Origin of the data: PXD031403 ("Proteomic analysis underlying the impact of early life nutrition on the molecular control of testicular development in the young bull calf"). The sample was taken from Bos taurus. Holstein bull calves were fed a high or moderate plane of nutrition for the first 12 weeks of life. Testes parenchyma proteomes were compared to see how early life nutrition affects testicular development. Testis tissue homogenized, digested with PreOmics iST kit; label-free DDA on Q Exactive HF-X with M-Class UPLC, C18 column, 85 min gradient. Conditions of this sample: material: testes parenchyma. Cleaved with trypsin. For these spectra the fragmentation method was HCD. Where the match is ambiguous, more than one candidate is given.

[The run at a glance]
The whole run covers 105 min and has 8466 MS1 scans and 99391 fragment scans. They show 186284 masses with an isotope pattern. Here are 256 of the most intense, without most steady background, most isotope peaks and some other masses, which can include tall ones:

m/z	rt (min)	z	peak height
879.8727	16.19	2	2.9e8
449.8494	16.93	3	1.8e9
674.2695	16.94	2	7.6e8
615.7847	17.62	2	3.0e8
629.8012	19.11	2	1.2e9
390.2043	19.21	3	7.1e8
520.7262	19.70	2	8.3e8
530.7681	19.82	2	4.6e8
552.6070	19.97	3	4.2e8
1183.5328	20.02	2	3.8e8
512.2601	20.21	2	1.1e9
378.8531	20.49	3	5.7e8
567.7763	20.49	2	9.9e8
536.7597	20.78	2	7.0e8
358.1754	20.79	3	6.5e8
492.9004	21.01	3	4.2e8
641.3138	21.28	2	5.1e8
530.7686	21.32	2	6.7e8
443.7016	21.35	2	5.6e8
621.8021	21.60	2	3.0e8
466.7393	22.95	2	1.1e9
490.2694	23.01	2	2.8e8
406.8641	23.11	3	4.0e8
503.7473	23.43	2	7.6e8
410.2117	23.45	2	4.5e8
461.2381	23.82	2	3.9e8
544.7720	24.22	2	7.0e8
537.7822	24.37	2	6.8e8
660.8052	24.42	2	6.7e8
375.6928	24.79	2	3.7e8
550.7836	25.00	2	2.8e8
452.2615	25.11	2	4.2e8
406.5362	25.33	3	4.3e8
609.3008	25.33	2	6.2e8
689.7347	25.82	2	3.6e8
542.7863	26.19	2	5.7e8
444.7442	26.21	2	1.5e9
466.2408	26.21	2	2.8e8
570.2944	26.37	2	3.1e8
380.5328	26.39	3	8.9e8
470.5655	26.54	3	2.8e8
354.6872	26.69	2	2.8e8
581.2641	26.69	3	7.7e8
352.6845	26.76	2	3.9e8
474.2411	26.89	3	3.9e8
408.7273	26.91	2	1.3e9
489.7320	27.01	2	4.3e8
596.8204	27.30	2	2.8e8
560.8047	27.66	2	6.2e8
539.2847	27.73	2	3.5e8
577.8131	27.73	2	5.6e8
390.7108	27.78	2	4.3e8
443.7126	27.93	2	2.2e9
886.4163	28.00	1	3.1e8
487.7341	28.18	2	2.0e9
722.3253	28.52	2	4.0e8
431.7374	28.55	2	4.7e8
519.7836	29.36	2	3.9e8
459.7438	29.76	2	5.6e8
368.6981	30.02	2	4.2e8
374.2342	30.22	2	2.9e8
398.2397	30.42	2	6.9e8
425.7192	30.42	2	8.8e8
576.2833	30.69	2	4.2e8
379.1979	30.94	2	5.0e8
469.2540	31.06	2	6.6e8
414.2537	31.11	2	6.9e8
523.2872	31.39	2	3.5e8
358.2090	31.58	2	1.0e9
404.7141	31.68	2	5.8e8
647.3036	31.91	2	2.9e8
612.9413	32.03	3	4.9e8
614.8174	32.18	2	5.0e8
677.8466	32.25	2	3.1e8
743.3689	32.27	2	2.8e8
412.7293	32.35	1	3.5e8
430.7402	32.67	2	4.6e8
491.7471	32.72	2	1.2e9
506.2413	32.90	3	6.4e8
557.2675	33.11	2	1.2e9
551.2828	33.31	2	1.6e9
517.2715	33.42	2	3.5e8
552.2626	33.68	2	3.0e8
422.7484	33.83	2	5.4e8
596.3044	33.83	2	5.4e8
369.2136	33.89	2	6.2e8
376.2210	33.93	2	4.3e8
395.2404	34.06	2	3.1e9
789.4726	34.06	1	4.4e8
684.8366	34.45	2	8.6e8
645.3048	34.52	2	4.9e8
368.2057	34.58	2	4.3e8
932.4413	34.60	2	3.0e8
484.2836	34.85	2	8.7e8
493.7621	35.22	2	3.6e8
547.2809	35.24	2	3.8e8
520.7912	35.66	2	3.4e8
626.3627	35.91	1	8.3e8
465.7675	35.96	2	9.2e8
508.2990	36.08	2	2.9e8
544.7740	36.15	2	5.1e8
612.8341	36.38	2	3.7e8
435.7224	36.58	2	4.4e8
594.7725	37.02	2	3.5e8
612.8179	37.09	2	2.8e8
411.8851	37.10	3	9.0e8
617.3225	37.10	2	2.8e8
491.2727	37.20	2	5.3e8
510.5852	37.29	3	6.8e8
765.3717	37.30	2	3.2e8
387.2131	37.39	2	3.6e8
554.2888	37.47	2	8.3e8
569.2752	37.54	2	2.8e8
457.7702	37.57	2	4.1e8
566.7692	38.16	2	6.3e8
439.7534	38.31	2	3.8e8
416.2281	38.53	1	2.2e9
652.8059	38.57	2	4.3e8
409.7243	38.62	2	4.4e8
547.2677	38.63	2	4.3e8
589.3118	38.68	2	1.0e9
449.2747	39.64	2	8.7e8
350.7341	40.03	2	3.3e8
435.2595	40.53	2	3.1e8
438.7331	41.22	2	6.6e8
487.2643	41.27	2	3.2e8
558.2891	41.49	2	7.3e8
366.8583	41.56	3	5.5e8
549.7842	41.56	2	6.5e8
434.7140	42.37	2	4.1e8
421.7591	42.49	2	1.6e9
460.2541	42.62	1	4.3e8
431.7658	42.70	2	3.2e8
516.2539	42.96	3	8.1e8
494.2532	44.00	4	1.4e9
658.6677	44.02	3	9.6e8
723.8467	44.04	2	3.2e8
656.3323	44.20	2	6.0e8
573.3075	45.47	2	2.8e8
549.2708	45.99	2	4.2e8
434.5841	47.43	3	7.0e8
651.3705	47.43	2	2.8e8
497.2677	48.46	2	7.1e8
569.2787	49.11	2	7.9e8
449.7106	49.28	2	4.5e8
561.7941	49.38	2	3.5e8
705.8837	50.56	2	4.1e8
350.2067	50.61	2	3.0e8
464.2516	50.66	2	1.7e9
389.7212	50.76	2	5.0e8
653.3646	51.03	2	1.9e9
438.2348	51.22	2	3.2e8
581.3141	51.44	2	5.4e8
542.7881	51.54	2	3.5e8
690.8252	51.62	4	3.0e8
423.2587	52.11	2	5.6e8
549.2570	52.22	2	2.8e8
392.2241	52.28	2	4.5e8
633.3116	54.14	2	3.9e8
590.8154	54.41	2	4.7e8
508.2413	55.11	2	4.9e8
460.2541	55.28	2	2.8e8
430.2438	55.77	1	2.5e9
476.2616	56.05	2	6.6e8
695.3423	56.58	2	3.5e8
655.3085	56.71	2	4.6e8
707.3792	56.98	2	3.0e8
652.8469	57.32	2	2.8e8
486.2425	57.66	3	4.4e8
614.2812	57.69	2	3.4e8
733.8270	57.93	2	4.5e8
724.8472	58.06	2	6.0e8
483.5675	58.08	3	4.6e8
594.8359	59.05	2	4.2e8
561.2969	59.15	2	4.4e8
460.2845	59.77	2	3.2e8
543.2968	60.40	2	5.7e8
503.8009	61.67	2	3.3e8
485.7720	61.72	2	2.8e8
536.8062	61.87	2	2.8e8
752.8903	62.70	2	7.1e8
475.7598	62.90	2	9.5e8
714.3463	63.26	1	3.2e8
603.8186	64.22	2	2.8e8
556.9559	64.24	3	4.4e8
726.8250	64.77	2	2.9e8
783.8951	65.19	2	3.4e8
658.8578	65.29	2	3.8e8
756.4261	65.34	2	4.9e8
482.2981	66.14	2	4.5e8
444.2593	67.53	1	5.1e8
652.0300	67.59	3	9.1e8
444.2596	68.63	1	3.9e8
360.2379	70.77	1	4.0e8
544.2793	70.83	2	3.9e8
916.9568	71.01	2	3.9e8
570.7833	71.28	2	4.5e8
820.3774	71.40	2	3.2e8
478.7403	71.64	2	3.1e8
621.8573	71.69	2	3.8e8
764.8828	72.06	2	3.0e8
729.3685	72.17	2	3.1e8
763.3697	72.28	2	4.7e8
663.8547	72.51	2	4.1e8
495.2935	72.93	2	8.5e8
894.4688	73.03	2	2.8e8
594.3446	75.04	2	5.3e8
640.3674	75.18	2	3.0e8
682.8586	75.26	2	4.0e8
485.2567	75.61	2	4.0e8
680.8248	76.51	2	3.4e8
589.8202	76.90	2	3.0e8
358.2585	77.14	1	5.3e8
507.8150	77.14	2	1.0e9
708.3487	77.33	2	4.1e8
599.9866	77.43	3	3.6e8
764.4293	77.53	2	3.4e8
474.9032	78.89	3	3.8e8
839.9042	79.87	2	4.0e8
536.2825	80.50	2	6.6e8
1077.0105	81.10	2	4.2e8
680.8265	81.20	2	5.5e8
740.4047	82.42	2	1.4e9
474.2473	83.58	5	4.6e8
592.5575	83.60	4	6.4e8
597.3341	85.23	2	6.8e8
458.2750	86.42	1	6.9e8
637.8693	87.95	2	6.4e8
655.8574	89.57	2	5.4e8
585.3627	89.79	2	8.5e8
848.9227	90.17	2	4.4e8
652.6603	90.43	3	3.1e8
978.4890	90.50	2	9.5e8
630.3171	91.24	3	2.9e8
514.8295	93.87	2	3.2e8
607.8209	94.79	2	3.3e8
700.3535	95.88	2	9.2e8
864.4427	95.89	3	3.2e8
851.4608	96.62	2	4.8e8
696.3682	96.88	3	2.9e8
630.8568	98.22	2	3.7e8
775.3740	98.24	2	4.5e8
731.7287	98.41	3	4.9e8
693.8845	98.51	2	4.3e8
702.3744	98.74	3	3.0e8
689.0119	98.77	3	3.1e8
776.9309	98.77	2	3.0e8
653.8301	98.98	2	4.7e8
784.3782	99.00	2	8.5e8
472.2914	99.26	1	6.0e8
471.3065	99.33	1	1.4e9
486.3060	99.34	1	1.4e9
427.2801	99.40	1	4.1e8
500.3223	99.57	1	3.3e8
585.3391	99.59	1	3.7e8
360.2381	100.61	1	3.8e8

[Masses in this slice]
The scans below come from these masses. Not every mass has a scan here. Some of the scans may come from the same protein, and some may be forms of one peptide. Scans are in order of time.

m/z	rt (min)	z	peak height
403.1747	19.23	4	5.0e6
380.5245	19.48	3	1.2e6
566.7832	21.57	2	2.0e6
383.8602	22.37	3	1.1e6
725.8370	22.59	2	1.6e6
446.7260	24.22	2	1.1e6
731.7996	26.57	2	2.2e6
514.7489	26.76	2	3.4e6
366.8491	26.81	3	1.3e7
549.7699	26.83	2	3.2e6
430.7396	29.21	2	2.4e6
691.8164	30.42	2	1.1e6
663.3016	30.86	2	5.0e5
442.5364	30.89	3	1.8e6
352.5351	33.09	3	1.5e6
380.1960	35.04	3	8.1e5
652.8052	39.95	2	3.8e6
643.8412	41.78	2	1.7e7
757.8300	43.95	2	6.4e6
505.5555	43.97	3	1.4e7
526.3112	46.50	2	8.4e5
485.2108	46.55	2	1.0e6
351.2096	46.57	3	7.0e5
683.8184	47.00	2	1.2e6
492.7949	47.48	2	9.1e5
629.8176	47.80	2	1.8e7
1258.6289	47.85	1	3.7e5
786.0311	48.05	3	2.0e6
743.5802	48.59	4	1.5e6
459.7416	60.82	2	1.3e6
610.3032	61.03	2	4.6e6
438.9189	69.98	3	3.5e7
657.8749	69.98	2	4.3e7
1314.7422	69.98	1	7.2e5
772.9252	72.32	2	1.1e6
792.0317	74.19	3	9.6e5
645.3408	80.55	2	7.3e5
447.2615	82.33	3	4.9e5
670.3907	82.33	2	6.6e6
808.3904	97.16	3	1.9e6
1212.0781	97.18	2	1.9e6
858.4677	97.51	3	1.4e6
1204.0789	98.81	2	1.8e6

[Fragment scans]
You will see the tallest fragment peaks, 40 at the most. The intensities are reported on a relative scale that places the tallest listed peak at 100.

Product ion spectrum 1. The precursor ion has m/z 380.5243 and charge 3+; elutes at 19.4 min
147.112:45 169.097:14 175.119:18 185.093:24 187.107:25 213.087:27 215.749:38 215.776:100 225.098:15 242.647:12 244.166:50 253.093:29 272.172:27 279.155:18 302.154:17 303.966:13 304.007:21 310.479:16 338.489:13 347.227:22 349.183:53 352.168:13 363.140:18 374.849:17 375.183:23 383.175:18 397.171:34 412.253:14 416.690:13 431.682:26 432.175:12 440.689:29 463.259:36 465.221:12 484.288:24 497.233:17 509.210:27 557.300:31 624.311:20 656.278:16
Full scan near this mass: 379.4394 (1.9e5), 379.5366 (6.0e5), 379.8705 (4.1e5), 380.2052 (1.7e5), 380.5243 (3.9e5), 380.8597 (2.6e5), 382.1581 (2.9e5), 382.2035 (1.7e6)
Matches:
#1 HDQQFHSLK, 98%
From: Intersectin-1 (ITSN1, A0A3Q1LQU1)
Ion assignments: {"147.112": "y1", "225.098": "a2", "242.647": "y4++", "253.093": "b2", "347.227": "y3", "363.140": "b3-H2O", "374.849": "parent-NH3+++", "375.183": "parent-NH3+++ isotope", "397.171": "b6++", "431.682": "b7-H2O++", "432.175": "b7-NH3++", "440.689": "b7++", "484.288": "y4", "497.233": "b8++", "509.210": "b4", "656.278": "b5"}

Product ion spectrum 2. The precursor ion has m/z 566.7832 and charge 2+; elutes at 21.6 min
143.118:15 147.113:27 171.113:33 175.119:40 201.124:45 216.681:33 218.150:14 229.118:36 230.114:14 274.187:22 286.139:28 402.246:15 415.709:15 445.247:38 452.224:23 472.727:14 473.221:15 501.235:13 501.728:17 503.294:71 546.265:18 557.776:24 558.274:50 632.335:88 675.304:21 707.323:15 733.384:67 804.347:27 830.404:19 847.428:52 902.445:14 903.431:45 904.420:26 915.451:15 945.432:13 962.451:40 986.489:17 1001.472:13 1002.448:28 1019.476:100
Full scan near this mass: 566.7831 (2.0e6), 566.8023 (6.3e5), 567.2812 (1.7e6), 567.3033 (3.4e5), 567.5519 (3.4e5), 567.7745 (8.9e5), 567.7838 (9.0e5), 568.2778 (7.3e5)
Matches:
#1 LGDNTETQVR, 99%
From: Armadillo-like helical domain-containing protein 4 (ARMH4, Q2TA21)
Ion assignments: {"143.118": "a2", "171.113": "b2", "175.119": "y1", "230.114": "TQ internal", "274.187": "y2", "286.139": "b3", "402.246": "y3", "472.727": "y8-H2O++", "473.221": "y8-NH3++", "501.235": "b5", "501.728": "y9-NH3++", "503.294": "y4", "557.776": "parent-H2O++", "558.274": "parent-NH3++", "632.335": "y5", "733.384": "y6", "830.404": "y7-NH3", "847.428": "y7", "945.432": "y8-NH3", "962.451": "y8", "1001.472": "y9-H2O", "1002.448": "y9-NH3", "1019.476": "y9"}

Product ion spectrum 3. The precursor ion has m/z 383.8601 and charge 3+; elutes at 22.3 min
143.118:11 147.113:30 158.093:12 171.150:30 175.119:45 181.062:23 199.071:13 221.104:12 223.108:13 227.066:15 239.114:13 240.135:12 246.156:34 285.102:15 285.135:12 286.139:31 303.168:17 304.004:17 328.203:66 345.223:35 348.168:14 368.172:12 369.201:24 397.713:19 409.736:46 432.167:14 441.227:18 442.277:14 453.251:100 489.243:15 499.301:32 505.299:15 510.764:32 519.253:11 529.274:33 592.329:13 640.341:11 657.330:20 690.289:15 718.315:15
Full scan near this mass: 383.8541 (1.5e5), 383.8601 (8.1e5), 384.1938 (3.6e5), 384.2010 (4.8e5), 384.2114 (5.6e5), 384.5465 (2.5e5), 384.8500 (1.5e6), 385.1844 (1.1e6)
Matches:
#1 EDSYRGPAVR, 99%
From: Coatomer subunit gamma-1 (COPG1, P53620)
Ion assignments: {"158.093": "y1-NH3", "175.119": "y1", "227.066": "b2-H2O", "328.203": "y6++", "345.223": "y3", "409.736": "y7++", "442.277": "y4", "453.251": "y8++", "499.301": "y5", "510.764": "y9++", "690.289": "b6-H2O"}

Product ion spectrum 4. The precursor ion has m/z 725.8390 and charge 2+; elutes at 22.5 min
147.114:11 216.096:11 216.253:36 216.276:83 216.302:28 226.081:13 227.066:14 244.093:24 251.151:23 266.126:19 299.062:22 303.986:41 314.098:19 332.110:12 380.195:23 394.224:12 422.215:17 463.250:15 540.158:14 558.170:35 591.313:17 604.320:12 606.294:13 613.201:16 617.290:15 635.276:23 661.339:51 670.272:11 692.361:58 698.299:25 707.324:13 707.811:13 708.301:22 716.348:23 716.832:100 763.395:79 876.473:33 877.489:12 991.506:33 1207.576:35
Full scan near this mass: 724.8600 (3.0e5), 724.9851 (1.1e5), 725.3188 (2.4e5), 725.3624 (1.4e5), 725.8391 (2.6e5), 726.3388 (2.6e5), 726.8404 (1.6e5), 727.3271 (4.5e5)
Matches:
#1 QDSEDLATQSAASK, 99%
From: E3 ubiquitin-protein ligase BRE1A (RNF20, A2VDP1)
Ion assignments: {"147.114": "y1", "216.096": "a2", "226.081": "b2-H2O", "227.066": "b2-NH3", "244.093": "b2", "314.098": "b3-NH3", "332.110": "DSE internal", "463.250": "y5", "558.170": "b5-NH3", "591.313": "y6", "670.272": "b6-H2O", "692.361": "y7", "716.832": "parent-H2O++", "763.395": "y8", "876.473": "y9", "991.506": "y10", "1207.576": "y12"}

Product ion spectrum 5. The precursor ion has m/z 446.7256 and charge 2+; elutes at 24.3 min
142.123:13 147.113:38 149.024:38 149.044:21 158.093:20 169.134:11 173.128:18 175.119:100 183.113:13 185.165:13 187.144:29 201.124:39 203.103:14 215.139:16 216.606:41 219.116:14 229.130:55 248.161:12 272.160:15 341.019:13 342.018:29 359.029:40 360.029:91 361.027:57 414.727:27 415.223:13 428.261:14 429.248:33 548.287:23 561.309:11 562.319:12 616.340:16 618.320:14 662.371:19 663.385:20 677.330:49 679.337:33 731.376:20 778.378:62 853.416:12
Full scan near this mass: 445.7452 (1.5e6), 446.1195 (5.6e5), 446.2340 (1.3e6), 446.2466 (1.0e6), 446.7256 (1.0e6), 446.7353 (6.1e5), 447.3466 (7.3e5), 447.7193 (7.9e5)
Matches:
#1 M(ox)QLEVEK, 25%
#2 EKEMVEK, 20%
From: Myocardin related transcription factor B (MRTFB, A0A3Q1MAN2), if the peptide is right
Ion assignments (top candidate): {"147.113": "y1", "414.727": "parent-CH4SO++"}

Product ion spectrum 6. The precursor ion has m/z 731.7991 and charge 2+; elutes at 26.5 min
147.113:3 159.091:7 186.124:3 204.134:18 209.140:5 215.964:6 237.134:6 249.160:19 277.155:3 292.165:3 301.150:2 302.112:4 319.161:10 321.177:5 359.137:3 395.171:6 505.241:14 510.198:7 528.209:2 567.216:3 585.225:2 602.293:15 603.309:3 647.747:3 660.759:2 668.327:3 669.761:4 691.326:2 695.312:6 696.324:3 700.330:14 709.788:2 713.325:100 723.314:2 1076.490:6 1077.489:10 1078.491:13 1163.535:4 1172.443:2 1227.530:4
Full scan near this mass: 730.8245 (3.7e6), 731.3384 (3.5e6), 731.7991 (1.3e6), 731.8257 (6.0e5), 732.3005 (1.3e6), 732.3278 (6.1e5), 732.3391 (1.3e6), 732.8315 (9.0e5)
Matches:
#1 ASSC(cam)ESYDYPQR, 55%
From: GRB2 associated binding protein 2 (GAB2, A0A3Q1M864), if the peptide is right
Ion assignments: -

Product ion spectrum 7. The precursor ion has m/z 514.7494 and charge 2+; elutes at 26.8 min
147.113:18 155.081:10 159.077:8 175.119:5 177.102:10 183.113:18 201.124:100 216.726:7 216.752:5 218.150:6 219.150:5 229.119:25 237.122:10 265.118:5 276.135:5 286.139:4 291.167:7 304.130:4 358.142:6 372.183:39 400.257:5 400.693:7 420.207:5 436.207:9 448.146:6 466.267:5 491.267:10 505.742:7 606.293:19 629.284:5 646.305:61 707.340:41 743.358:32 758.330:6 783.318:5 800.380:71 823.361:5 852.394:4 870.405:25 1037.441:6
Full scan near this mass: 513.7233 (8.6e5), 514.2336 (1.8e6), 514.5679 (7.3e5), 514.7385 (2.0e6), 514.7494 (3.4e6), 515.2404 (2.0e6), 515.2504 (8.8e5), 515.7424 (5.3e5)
Matches:
#1 DLGPPEESGK, 99%
From: Solute carrier family 52, riboflavin transporter, member 3 (SLC52A3, Q5E9R1)
Ion assignments: {"147.113": "y1", "155.081": "GP internal", "201.124": "a2", "229.119": "b2", "286.139": "b3", "291.167": "y3", "372.183": "y7++", "400.693": "y8++", "420.207": "y4", "505.742": "parent-H2O++", "629.284": "y6-NH3", "646.305": "y6", "743.358": "y7", "800.380": "y8"}
Probable co-eluting peptide: GTYTDC(cam)AIK (2+, m/z 514.74): b2 159.077, y4 491.267, y5 606.293, y6 707.340, y7 870.405

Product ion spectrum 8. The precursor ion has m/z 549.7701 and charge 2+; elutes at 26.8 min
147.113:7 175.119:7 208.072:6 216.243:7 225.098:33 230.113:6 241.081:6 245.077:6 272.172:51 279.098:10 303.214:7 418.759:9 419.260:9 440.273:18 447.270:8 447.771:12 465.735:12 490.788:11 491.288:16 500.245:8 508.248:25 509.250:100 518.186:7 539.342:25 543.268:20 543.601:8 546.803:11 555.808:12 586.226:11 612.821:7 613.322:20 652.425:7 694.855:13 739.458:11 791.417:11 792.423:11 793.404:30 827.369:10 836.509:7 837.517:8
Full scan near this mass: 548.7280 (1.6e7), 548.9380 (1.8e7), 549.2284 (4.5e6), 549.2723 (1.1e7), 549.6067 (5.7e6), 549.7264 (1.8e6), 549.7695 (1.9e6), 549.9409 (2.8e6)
Matches:
#1 LQHEGFDPR, 90%
From: Long-chain fatty acid transport protein 1 (SLC27A1, Q3ZKN0)
Ion assignments: {"175.119": "y1", "272.172": "y2", "508.248": "b4", "827.369": "b7"}
Probable co-eluting peptide: QEYDESGPSIVHRK (3+, m/z 548.94): y1 147.113, y2 303.214, y3 440.273, y4 539.342, y5 652.425, y6 739.458, y7 836.509

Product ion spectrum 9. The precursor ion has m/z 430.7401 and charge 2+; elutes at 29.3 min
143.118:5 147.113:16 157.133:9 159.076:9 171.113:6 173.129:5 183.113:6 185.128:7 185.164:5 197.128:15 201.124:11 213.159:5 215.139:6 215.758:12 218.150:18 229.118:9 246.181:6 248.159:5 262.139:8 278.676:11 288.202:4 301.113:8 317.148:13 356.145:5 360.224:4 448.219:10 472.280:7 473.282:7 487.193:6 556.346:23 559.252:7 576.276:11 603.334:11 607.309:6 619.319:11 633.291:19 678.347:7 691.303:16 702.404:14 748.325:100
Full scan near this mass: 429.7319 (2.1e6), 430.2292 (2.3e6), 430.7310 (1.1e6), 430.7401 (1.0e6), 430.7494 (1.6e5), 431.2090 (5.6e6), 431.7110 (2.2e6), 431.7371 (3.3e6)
Matches:
#1 SAVEEVVK, 90%
From: E3 ubiquitin-protein ligase BRE1A (RNF20, A2VDP1)
Ion assignments: {"147.113": "y1", "159.076": "b2", "246.181": "y2", "603.334": "y5", "702.404": "y6"}

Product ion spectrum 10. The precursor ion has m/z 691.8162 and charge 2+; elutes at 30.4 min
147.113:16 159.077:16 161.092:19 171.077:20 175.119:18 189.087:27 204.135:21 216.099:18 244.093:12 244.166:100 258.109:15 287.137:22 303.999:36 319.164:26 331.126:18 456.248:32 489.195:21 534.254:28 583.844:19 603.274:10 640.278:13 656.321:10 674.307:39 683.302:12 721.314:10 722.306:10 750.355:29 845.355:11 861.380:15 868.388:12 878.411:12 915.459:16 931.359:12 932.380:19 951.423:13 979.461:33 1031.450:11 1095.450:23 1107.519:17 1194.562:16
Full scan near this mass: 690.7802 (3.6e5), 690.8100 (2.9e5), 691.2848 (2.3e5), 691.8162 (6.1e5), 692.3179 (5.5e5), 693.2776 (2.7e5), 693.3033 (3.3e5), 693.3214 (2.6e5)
Matches:
#1 STSGATQFM(ox)PDPK, 99%
From: MICOS complex subunit MIC27 (APOL, Q3SZ27)
Ion assignments: {"147.113": "y1", "161.092": "a2", "171.077": "b2-H2O", "189.087": "b2", "216.099": "SGA internal", "244.166": "y2", "258.109": "b3-H2O", "456.248": "y4", "603.274": "y5", "683.302": "parent-NH3++", "750.355": "y6", "861.380": "y7-NH3", "878.411": "y7", "915.459": "y8-CH4SO", "979.461": "y8", "1107.519": "y10", "1194.562": "y11"}

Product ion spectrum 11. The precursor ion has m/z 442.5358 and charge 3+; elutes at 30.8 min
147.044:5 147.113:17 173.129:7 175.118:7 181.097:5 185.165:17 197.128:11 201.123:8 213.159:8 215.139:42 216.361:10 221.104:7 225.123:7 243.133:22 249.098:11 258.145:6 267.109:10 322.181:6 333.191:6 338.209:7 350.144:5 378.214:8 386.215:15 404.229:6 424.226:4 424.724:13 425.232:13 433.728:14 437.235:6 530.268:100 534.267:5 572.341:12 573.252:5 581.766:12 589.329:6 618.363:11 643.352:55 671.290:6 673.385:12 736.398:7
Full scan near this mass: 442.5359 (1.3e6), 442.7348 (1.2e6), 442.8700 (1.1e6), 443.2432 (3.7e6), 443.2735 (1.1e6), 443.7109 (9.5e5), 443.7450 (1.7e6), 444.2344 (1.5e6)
Matches:
#1 YC(cam)EHFSNLQK, 90%
From: Cullin 7 (CUL7, E1BK00)
Ion assignments: {"147.113": "y1", "258.145": "y2-NH3", "437.235": "y7++", "573.252": "y9-NH3++", "581.766": "y9++", "589.329": "y5", "736.398": "y6"}

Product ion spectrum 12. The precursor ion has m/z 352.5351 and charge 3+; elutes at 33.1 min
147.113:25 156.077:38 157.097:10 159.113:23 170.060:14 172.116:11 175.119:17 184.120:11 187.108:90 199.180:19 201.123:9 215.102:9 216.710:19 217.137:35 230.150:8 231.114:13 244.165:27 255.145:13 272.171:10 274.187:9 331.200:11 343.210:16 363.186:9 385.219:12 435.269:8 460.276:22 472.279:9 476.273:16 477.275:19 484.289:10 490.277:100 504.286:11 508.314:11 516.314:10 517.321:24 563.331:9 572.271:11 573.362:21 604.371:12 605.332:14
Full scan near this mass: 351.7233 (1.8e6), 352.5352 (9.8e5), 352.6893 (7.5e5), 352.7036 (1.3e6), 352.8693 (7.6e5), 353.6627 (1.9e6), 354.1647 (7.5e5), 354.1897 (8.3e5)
Matches:
#1 M(ox)ITPLVTKH, 90%
From: Guanidinoacetate N-methyltransferase (GAMT, Q2TBQ3)
Ion assignments: {"156.077": "y1", "331.200": "parent-CH4SO+++", "385.219": "y3", "484.289": "y4", "508.314": "b5-CH4SO"}

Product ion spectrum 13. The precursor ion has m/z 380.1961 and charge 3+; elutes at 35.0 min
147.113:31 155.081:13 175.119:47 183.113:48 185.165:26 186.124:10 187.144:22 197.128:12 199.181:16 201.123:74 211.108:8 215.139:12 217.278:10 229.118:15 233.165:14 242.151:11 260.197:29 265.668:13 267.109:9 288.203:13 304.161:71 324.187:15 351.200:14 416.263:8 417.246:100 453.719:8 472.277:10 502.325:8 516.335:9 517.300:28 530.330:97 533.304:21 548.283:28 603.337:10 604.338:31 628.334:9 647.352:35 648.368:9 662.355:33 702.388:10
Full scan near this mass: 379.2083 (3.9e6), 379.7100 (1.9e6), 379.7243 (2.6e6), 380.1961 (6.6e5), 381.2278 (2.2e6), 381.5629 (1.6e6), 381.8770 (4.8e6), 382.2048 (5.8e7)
Matches:
#1 TIEDYVDRK, 90%
From: Interleukin-1 receptor-associated kinase 4 (IRAK4, Q1RMT8)
Ion assignments: {"147.113": "y1", "187.144": "a2", "197.128": "b2-H2O", "215.139": "b2", "453.719": "y7-H2O++", "517.300": "y4", "662.355": "y5-H2O"}

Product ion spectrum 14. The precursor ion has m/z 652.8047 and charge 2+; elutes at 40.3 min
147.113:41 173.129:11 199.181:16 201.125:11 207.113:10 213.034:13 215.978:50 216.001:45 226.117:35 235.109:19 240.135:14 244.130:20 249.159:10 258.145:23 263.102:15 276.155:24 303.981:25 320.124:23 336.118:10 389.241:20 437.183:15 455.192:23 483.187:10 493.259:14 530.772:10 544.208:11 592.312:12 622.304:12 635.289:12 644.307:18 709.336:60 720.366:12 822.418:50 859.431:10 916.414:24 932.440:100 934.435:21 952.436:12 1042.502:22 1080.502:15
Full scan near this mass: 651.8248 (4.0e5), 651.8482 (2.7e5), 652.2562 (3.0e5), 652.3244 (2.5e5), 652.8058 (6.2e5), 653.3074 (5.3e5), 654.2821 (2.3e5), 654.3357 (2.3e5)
Matches:
#1 FDGYISESATSK, 99%
From: Long-chain fatty acid transport protein 1 (SLC27A1, Q3ZKN0)
Ion assignments: {"147.113": "y1", "235.109": "a2", "263.102": "b2", "320.124": "b3", "336.118": "DGY internal", "455.192": "a4", "483.187": "b4", "493.259": "y5", "622.304": "y6", "709.336": "y7", "822.418": "y8", "1042.502": "y10"}

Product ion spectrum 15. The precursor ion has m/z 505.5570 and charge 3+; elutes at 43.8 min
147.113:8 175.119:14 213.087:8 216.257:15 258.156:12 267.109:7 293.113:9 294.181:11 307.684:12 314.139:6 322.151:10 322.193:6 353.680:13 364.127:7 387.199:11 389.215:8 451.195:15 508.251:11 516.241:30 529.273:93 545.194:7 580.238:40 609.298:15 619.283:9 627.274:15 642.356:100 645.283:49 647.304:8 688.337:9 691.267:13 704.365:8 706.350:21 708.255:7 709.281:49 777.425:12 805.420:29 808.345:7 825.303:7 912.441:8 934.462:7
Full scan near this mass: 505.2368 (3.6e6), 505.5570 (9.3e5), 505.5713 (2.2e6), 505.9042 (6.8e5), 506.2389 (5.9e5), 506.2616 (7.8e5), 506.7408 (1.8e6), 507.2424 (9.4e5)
Matches:
#1 EHDYYTPTGEFR, 99%
From: Dolichyl-diphosphooligosaccharide--protein glycosyltransferase subunit STT3A (STT3A, Q2KJI2)
Ion assignments: {"175.119": "y1", "267.109": "b2", "353.680": "y6++", "364.127": "b3-H2O", "508.251": "y4", "545.194": "b4", "609.298": "y5", "688.337": "y6-H2O", "706.350": "y6", "708.255": "b5"}
Probable co-eluting peptide: SRLGDLYEEEM(ox)R (3+, m/z 505.24): y3 451.195, b5 529.273, y4 580.238, b6 642.356, y5 709.281, b7 805.420, b8 934.462

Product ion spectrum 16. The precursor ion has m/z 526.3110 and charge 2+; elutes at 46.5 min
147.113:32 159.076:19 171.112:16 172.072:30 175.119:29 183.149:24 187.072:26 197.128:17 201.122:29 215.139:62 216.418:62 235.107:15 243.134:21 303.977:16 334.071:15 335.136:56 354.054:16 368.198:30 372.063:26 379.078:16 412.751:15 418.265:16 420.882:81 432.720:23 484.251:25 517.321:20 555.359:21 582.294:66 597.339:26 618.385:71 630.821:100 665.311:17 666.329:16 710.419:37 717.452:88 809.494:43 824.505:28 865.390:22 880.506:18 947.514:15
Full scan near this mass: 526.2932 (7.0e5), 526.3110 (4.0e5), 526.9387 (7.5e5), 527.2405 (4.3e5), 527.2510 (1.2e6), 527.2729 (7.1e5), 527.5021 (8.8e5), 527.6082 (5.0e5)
Matches:
#1 EIVLLHAEK, 99%
From: Armadillo-like helical domain-containing protein 4 (ARMH4, Q2TA21)
Ion assignments: {"147.113": "y1", "215.139": "a2", "243.134": "b2", "484.251": "y4", "597.339": "y5", "710.419": "y6", "809.494": "y7"}
Probable co-eluting peptide: NGYVTVSAIK (2+, m/z 526.29): b2 172.072, b3 335.136, y4 418.265, y6 618.385, y7 717.452

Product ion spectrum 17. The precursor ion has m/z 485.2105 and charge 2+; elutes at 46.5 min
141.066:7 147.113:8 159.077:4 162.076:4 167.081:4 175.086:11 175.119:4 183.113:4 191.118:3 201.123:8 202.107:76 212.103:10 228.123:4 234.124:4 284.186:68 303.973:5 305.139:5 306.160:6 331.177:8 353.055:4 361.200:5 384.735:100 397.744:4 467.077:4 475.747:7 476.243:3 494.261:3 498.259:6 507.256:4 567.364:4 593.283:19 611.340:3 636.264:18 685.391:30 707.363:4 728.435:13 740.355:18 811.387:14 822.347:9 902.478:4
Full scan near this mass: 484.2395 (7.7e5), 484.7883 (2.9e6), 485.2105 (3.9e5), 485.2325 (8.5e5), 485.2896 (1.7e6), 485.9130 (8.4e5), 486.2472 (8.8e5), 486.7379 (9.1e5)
Matches:
#1 FWDDC(cam)VK, 90%
From: Long-chain fatty acid transport protein 1 (SLC27A1, Q3ZKN0)
Ion assignments: {"147.113": "y1", "306.160": "a2", "636.264": "y5", "822.347": "y6"}

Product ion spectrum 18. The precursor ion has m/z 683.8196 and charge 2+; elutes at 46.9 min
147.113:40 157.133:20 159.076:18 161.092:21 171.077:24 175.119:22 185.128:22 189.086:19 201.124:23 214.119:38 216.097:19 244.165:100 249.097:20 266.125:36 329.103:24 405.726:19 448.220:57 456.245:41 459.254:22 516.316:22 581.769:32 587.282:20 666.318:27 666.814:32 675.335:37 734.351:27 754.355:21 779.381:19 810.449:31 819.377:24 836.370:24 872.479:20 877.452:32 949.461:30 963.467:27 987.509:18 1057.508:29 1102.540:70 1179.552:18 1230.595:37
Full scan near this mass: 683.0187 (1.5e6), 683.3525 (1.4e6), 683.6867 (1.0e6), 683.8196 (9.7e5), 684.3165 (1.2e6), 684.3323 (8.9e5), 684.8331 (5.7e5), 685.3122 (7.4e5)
Relative to scan 10, this peptide measures about 15.99 Da lighter. Recurring here: scan 10's b2, y1, y2 and y4. Moved by the same mass: that scan's y5 to 587.282, y6 to 734.351, y8 to 963.467.
Matches:
#1 STSGATQFMPDPK, 99%
From: MICOS complex subunit MIC27 (APOL, Q3SZ27)
Ion assignments: {"147.113": "y1", "161.092": "a2", "171.077": "b2-H2O", "189.086": "b2", "216.097": "SGA internal", "244.165": "y2", "448.220": "ATQF internal", "456.245": "y4", "587.282": "y5", "734.351": "y6", "963.467": "y8"}
Probable co-eluting peptide: HQDDLQDVIER (2+, m/z 684.34): y1 175.119, b2 266.125, y4 516.316, y7 872.479, y8 987.509, y9 1102.540, y10 1230.595

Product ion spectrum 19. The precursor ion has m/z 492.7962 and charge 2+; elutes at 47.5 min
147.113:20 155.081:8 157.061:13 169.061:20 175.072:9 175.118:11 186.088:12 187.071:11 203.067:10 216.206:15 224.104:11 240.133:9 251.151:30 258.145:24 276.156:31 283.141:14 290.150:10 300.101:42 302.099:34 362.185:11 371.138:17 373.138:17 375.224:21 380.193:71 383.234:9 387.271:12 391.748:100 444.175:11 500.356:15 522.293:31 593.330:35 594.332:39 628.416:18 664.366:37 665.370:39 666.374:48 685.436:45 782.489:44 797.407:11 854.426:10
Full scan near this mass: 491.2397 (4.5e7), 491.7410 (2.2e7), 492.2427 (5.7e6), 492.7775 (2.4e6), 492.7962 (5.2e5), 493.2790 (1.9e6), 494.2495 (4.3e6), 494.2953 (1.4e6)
Matches:
#1 GQVINVLNK, 90%
From: Intersectin-1 (ITSN1, A0A3Q1LQU1)
Ion assignments: {"147.113": "y1", "169.061": "b2-NH3", "186.088": "b2", "391.748": "y7-NH3++", "593.330": "b6-H2O", "594.332": "b6-NH3", "782.489": "y7-NH3"}
Probable co-eluting peptide: SDPGQLVLR (2+, m/z 492.78): y1 175.118, b2 203.067, y3 387.271, y4 500.356, y5 628.416, y6 685.436

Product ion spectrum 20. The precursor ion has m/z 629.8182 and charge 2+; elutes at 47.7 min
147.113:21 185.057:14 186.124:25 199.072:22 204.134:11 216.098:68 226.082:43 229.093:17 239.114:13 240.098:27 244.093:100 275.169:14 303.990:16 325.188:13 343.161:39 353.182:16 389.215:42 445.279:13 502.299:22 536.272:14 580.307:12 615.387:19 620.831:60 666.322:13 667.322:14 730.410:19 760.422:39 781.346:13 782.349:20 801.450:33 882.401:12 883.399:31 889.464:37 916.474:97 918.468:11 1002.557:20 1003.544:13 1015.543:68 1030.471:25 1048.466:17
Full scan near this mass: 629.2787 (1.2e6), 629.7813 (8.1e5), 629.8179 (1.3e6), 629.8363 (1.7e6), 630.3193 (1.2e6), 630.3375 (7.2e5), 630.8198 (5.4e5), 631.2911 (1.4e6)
Matches:
#1 NEVDADLINAGK, 99%
From: Succinyl-CoA:3-ketoacid-coenzyme A transferase (OXCT1, Q24JZ7)
Ion assignments: {"147.113": "y1", "186.124": "y2-H2O", "204.134": "y2", "216.098": "a2", "226.082": "b2-H2O", "244.093": "b2", "275.169": "y3", "343.161": "b3", "389.215": "y4", "502.299": "y5", "615.387": "y6", "730.410": "y7", "801.450": "y8", "916.474": "y9", "1015.543": "y10"}

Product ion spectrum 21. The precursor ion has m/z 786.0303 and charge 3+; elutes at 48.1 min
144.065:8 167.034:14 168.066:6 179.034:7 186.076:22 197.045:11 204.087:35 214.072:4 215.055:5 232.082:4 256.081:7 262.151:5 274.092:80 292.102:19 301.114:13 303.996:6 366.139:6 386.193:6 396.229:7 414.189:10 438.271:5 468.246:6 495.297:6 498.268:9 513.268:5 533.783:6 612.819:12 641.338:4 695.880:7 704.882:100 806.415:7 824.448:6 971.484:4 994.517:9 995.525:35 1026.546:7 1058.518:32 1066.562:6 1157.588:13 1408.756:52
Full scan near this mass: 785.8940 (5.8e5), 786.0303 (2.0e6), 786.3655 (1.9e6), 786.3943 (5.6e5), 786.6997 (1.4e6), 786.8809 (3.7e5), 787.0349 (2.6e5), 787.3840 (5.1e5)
Matches: no peptide assigned

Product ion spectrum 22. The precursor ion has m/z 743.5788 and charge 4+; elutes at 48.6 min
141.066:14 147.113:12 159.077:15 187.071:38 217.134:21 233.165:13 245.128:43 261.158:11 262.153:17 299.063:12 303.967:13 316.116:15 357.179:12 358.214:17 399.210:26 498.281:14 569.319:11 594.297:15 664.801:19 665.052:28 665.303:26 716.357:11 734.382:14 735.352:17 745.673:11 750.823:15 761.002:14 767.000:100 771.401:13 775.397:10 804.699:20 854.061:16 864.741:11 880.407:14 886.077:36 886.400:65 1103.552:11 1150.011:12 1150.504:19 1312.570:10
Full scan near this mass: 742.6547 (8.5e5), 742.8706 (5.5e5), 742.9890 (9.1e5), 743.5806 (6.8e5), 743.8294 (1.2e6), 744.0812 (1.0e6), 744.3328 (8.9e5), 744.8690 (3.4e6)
Matches:
#1 ADEPFIPSRGDSAQSTGC(cam)DTYM(ox)AVHSR, 90%
From: Placenta-specific protein 9 (PLAC9, Q2TBK3)
Ion assignments: {"159.077": "a2", "187.071": "b2", "245.128": "y2-NH3", "262.153": "y2", "316.116": "b3", "358.214": "PFI internal", "399.210": "y3", "498.281": "y4", "569.319": "y5", "716.357": "y6", "750.823": "y13++", "767.000": "y21+++", "804.699": "y22+++", "886.077": "y24+++", "1150.011": "y21++", "1150.504": "y21++ isotope", "1312.570": "y11"}

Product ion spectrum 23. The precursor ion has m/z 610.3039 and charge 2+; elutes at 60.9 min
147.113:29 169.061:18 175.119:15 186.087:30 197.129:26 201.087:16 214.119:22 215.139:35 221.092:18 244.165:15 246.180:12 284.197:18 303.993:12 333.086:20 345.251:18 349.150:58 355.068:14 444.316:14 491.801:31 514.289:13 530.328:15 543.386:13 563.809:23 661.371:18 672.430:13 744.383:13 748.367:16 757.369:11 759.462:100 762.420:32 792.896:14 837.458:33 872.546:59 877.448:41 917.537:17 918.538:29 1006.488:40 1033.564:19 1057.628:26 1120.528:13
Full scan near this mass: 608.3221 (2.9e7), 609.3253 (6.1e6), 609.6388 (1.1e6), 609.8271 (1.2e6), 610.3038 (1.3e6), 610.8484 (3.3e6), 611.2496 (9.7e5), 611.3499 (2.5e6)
Matches:
#1 VNEDTMELLR, 90%
#2 VNEDTMELIR, 10%
From: Long-chain fatty acid transport protein 1 (SLC27A1, Q3ZKN0)
Ion assignments (top candidate): {"175.119": "y1", "214.119": "b2", "530.328": "y4", "661.371": "y5", "762.420": "y6", "877.448": "y7", "1006.488": "y8", "1120.528": "y9"}
Probable co-eluting peptide: YGQISEVVVVK (2+, m/z 610.85): y1 147.113, b2 221.092, y2 246.180, y3 345.251, b3 349.150, y4 444.316, y5 543.386, y6 672.430, y7 759.462, y8 872.546, y10 1057.628

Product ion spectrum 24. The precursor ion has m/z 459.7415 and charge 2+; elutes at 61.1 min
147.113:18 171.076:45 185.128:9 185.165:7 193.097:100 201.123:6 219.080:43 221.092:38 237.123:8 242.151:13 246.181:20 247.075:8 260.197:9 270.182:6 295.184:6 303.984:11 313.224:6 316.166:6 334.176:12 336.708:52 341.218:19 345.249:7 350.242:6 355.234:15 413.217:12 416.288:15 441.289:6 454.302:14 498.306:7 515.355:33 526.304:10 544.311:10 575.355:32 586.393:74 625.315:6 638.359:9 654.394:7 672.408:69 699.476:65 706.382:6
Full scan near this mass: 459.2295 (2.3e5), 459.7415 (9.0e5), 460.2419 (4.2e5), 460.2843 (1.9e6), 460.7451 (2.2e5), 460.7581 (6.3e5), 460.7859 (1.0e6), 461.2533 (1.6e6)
Matches:
#1 DMPPAFIK, 98%
From: Vinculin (VCL, A0ABI0NNT6)
Ion assignments: {"147.113": "y1", "219.080": "a2", "247.075": "b2", "260.197": "y2", "316.166": "PAF internal", "336.708": "y6++", "413.217": "PPAF internal", "526.304": "PPAFI internal", "575.355": "y5", "672.408": "y6"}
Probable co-eluting peptide: GYLAVAVVK (2+, m/z 460.28): b2 221.092, y2 246.181, b3 334.176, y3 345.249, y4 416.288, y5 515.355, y6 586.393, y7 699.476

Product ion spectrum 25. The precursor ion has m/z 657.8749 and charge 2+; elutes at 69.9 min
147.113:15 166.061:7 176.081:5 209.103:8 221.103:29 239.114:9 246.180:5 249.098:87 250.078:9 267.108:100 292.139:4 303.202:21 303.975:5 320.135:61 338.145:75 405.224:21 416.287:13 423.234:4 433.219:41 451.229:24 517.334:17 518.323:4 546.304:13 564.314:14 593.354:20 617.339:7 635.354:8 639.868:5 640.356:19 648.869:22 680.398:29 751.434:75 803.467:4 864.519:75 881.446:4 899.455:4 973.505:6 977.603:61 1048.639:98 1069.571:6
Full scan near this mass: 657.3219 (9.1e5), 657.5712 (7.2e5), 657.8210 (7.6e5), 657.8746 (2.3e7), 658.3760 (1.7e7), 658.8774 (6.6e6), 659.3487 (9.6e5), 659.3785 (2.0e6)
Matches:
#1 EHALLAYTLGVK, 99%
From: Elongation factor 1-alpha 1 (EEF1A1, P68103) (or a close relative)
Ion assignments: {"147.113": "y1", "209.103": "HA internal", "239.114": "a2", "246.180": "y2", "249.098": "b2-H2O", "267.108": "b2", "303.202": "y3", "320.135": "b3-H2O", "338.145": "b3", "416.287": "y4", "423.234": "a4", "433.219": "b4-H2O", "451.229": "b4", "517.334": "y5", "546.304": "b5-H2O", "564.314": "b5", "593.354": "y11++", "617.339": "b6-H2O", "635.354": "b6", "648.869": "parent-H2O++", "680.398": "y6", "751.434": "y7", "864.519": "y8", "881.446": "b8-H2O", "899.455": "b8", "977.603": "y9", "1048.639": "y10", "1069.571": "b10"}

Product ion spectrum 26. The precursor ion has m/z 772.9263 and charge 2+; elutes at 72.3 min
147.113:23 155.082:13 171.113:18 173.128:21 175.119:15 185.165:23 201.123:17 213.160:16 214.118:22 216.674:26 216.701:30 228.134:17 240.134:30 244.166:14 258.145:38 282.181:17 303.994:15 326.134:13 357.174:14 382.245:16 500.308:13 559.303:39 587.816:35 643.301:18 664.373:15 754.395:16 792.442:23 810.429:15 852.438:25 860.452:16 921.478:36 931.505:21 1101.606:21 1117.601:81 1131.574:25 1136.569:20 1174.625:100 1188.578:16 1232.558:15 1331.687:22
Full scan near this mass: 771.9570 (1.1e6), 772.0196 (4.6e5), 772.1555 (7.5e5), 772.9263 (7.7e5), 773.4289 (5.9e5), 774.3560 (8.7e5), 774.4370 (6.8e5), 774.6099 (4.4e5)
Matches:
#1 VASLGPVEQQTFLR, 99%
From: Protein arginine methyltransferase NDUFAF7, mitochondrial (NDUFAF7, Q2KHV5)
Ion assignments: {"155.082": "GP internal", "171.113": "b2", "173.128": "SL-CO internal", "175.119": "y1", "201.123": "SL internal", "240.134": "b3-H2O", "258.145": "b3", "357.174": "VEQ internal", "559.303": "y9++", "587.816": "y10++", "664.373": "y5", "792.442": "y6", "921.478": "y7", "1117.601": "y9", "1174.625": "y10"}

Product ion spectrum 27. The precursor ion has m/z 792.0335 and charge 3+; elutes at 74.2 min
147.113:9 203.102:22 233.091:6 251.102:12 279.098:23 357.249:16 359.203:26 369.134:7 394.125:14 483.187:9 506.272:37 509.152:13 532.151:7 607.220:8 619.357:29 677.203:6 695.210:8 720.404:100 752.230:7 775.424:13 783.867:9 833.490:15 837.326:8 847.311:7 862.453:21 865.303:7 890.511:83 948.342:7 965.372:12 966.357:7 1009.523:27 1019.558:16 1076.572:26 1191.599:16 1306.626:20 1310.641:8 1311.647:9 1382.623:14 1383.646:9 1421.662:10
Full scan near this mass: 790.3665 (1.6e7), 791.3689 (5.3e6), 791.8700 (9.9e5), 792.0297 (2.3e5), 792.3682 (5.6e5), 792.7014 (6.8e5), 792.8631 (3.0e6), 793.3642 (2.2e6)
Matches:
#1 MQEAM(ox)TQEVSDVFSDTTTPIK, 55%
#2 M(ox)QEAMTQEVSDVFSDTTTPIK, 35%
From: Vinculin (VCL, A0ABI0NNT6)
Ion assignments (top candidate): {"147.113": "y1", "357.249": "y3", "607.220": "b5", "775.424": "y7", "862.453": "y8", "948.342": "b8-NH3", "965.372": "b8", "1009.523": "y9", "1310.641": "y12", "1311.647": "y12 isotope"}

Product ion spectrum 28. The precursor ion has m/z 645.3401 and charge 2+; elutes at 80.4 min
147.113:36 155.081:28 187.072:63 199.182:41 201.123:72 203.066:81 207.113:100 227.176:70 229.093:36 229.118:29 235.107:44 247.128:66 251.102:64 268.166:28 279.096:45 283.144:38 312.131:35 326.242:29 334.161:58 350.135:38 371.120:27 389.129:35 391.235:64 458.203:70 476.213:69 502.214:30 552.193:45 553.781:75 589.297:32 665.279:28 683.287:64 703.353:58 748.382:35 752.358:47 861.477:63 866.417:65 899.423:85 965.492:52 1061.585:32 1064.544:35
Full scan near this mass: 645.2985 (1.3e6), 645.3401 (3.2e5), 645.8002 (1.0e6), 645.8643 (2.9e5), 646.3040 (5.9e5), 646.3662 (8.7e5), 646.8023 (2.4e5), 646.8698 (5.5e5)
Matches:
#1 NNTVIDELPFK, 90%
From: GRB2 associated binding protein 2 (GAB2, A0A3Q1M864)
Ion assignments: {"147.113": "y1", "229.093": "b2", "312.131": "b3-H2O", "391.235": "y3", "748.382": "y6", "861.477": "y7", "1061.585": "y9"}

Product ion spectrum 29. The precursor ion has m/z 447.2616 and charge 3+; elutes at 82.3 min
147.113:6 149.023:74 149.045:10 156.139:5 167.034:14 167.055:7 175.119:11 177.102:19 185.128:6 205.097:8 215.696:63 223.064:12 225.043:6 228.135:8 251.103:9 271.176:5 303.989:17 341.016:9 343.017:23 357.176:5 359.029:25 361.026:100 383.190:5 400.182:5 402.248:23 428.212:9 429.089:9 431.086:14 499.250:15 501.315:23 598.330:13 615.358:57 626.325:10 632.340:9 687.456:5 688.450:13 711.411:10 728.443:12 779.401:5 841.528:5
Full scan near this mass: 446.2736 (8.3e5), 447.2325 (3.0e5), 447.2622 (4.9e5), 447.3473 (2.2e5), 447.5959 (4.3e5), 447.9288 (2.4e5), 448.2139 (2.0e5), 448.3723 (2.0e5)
Matches:
#1 AGVEAALLNVNLR, 99%
From: Long-chain fatty acid transport protein 1 (SLC27A1, Q3ZKN0)
Ion assignments: {"175.119": "y1", "228.135": "b3", "271.176": "y2-NH3", "357.176": "b4", "402.248": "y3", "428.212": "b5", "499.250": "b6", "501.315": "y4", "598.330": "y5-NH3", "615.358": "y5", "711.411": "y6-NH3", "728.443": "y6", "841.528": "y7"}

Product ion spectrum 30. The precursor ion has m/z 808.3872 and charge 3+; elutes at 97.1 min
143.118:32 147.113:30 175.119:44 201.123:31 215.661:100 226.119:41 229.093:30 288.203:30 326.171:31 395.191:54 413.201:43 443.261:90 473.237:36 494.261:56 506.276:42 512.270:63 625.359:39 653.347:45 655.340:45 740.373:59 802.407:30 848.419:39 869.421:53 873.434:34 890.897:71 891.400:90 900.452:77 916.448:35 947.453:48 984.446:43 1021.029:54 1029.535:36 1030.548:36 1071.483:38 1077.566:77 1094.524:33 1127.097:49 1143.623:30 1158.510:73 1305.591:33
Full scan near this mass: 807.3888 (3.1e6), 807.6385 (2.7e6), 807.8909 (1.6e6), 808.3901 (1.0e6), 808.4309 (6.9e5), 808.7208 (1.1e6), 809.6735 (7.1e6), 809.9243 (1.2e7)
Matches:
#1 ETVTVLPGASYFSSDESFAM(ox)IR, 99%
From: Succinyl-CoA:3-ketoacid-coenzyme A transferase (OXCT1, Q24JZ7)
Ion assignments: {"175.119": "y1", "226.119": "PGA internal", "288.203": "y2", "413.201": "b4-H2O", "506.276": "y4", "512.270": "b5-H2O", "625.359": "b6-H2O", "653.347": "y5", "740.373": "y6", "869.421": "y7", "890.897": "y16++", "891.400": "y16++ isotope", "984.446": "y8", "1071.483": "y9", "1158.510": "y10", "1305.591": "y11"}
Probable co-eluting peptide: FPEVIINFPDPAQK (2+, m/z 807.93): y1 147.113, y4 443.261, b4 473.237, y6 655.340, y7 802.407, y8 916.448, y9 1029.535

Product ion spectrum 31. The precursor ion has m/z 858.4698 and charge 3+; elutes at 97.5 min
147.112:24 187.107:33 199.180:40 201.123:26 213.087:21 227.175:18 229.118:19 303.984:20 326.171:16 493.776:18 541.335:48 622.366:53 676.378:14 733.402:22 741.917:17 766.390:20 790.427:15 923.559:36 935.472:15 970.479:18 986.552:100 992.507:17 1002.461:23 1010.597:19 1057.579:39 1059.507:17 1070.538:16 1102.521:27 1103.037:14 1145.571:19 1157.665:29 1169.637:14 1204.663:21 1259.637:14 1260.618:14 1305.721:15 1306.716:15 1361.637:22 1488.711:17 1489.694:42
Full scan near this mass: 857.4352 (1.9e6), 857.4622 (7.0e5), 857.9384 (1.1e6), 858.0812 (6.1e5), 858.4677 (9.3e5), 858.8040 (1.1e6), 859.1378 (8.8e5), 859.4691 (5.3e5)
Matches:
#1 VETGVLK(cm)PGMVVTFAPVNVTTEVK, 35%
From: Elongation factor 1-alpha 1 (EEF1A1, P68103), if the peptide is right
Ion assignments: {"147.112": "y1", "201.123": "a2", "229.118": "b2", "493.776": "y9++", "676.378": "y6", "790.427": "y7", "986.552": "y9", "1057.579": "y10", "1070.538": "b10", "1169.637": "b11", "1204.663": "y11", "1305.721": "y12", "1306.716": "y12 isotope"}

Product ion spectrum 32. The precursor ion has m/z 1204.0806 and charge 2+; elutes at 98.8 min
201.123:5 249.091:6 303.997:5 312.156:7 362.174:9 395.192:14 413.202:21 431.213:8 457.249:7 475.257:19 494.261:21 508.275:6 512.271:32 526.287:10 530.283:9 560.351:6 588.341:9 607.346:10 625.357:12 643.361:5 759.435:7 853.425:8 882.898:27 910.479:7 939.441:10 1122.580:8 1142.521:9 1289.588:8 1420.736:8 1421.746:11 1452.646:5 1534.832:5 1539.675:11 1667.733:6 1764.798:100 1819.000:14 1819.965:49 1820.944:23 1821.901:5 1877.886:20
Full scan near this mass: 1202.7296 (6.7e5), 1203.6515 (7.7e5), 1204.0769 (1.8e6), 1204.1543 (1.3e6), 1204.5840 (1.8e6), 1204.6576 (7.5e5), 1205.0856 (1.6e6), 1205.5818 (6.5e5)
Compared with scan 30, the neutral mass is about 15.99 Da lighter. Moved by the same mass, divided by the ion's charge: that scan's y7 to 853.425, y10 to 1142.521, y11 to 1289.588, y16++ to 882.898.
Matches:
#1 ETVTVLPGASYFSSDESFAMIR, 90%
From: Succinyl-CoA:3-ketoacid-coenzyme A transferase (OXCT1, Q24JZ7)
Ion assignments: {"201.123": "TV internal", "312.156": "b3-H2O", "413.202": "b4-H2O", "431.213": "b4", "512.271": "b5-H2O", "530.283": "b5", "625.357": "b6-H2O", "643.361": "b6", "853.425": "y7", "882.898": "y16++", "939.441": "y17++", "1142.521": "y10", "1289.588": "y11", "1452.646": "y12", "1539.675": "y13", "1667.733": "y15", "1764.798": "y16", "1877.886": "y17"}

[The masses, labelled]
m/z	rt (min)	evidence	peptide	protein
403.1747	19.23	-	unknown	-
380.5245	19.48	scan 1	HDQQFHSLK	ITSN1
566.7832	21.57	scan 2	LGDNTETQVR	ARMH4
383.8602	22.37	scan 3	EDSYRGPAVR	COPG1
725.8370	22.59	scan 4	QDSEDLATQSAASK	RNF20
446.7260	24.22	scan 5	M(ox)QLEVEK (only a guess)	MRTFB, if the peptide is right
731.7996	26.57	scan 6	ASSC(cam)ESYDYPQR (uncertain)	GAB2, if the peptide is right
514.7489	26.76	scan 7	DLGPPEESGK	SLC52A3
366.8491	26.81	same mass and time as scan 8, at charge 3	LQHEGFDPR	SLC27A1
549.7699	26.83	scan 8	LQHEGFDPR	SLC27A1
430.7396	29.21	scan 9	SAVEEVVK	RNF20
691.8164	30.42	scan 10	STSGATQFM(ox)PDPK	APOL
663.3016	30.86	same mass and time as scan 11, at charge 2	YC(cam)EHFSNLQK	CUL7
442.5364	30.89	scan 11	YC(cam)EHFSNLQK	CUL7
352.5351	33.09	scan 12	M(ox)ITPLVTKH	GAMT
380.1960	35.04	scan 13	TIEDYVDRK	IRAK4
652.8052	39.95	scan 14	FDGYISESATSK	SLC27A1
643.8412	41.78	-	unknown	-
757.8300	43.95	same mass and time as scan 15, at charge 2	EHDYYTPTGEFR	STT3A
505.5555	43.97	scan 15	EHDYYTPTGEFR	STT3A
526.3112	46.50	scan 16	EIVLLHAEK	ARMH4
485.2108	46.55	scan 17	FWDDC(cam)VK	SLC27A1
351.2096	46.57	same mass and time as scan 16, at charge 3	EIVLLHAEK	ARMH4
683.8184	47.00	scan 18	STSGATQFMPDPK	APOL
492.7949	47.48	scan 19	GQVINVLNK	ITSN1
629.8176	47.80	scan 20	NEVDADLINAGK	OXCT1
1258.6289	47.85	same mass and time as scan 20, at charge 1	NEVDADLINAGK	OXCT1
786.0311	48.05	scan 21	unknown	-
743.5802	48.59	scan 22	ADEPFIPSRGDSAQSTGC(cam)DTYM(ox)AVHSR	PLAC9
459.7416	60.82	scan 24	DMPPAFIK	VCL
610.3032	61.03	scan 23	VNEDTMELLR	SLC27A1
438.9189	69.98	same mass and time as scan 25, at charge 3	EHALLAYTLGVK	EEF1A1 (or a close relative)
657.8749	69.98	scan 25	EHALLAYTLGVK	EEF1A1 (or a close relative)
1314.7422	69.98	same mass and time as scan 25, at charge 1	EHALLAYTLGVK	EEF1A1 (or a close relative)
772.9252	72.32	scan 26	VASLGPVEQQTFLR	NDUFAF7
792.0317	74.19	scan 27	MQEAM(ox)TQEVSDVFSDTTTPIK (site uncertain)	VCL
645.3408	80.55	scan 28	NNTVIDELPFK	GAB2
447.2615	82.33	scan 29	AGVEAALLNVNLR	SLC27A1
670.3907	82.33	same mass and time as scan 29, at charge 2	AGVEAALLNVNLR	SLC27A1
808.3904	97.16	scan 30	ETVTVLPGASYFSSDESFAM(ox)IR	OXCT1
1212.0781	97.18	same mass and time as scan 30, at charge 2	ETVTVLPGASYFSSDESFAM(ox)IR	OXCT1
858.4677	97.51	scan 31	VETGVLK(cm)PGMVVTFAPVNVTTEVK (only a guess)	EEF1A1, if the peptide is right
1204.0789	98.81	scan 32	ETVTVLPGASYFSSDESFAMIR	OXCT1

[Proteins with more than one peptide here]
- Scans 1 and 19: 2 peptides of Intersectin-1 (ITSN1, A0A3Q1LQU1). These scans cover residues 25-33 and 1179-1187 of its 1721 residues.
- Scans 2 and 16: 2 peptides of Armadillo-like helical domain-containing protein 4 (ARMH4, Q2TA21). These scans cover residues 35-43 and 316-325 of its 760 residues.
- Scans 4 and 9: 2 peptides of E3 ubiquitin-protein ligase BRE1A (RNF20, A2VDP1). These scans cover residues 369-376 and 538-551 of its 975 residues.
- Scans 8, 14, 17, 23 and 29: 5 peptides of Long-chain fatty acid transport protein 1 (SLC27A1, Q3ZKN0). These scans cover residues 151-163, 322-328, 424-433, 463-474 and 604-612 of its 646 residues.
- Scans 20, 30 and 32: 2 peptides of Succinyl-CoA:3-ketoacid-coenzyme A transferase (OXCT1, Q24JZ7). These scans cover residues 357-390 of its 520 residues.
- Scans 24 and 27: 2 peptides of Vinculin (VCL, A0ABI0NNT6). These scans cover residues 73-80 and 587-607 of its 1181 residues.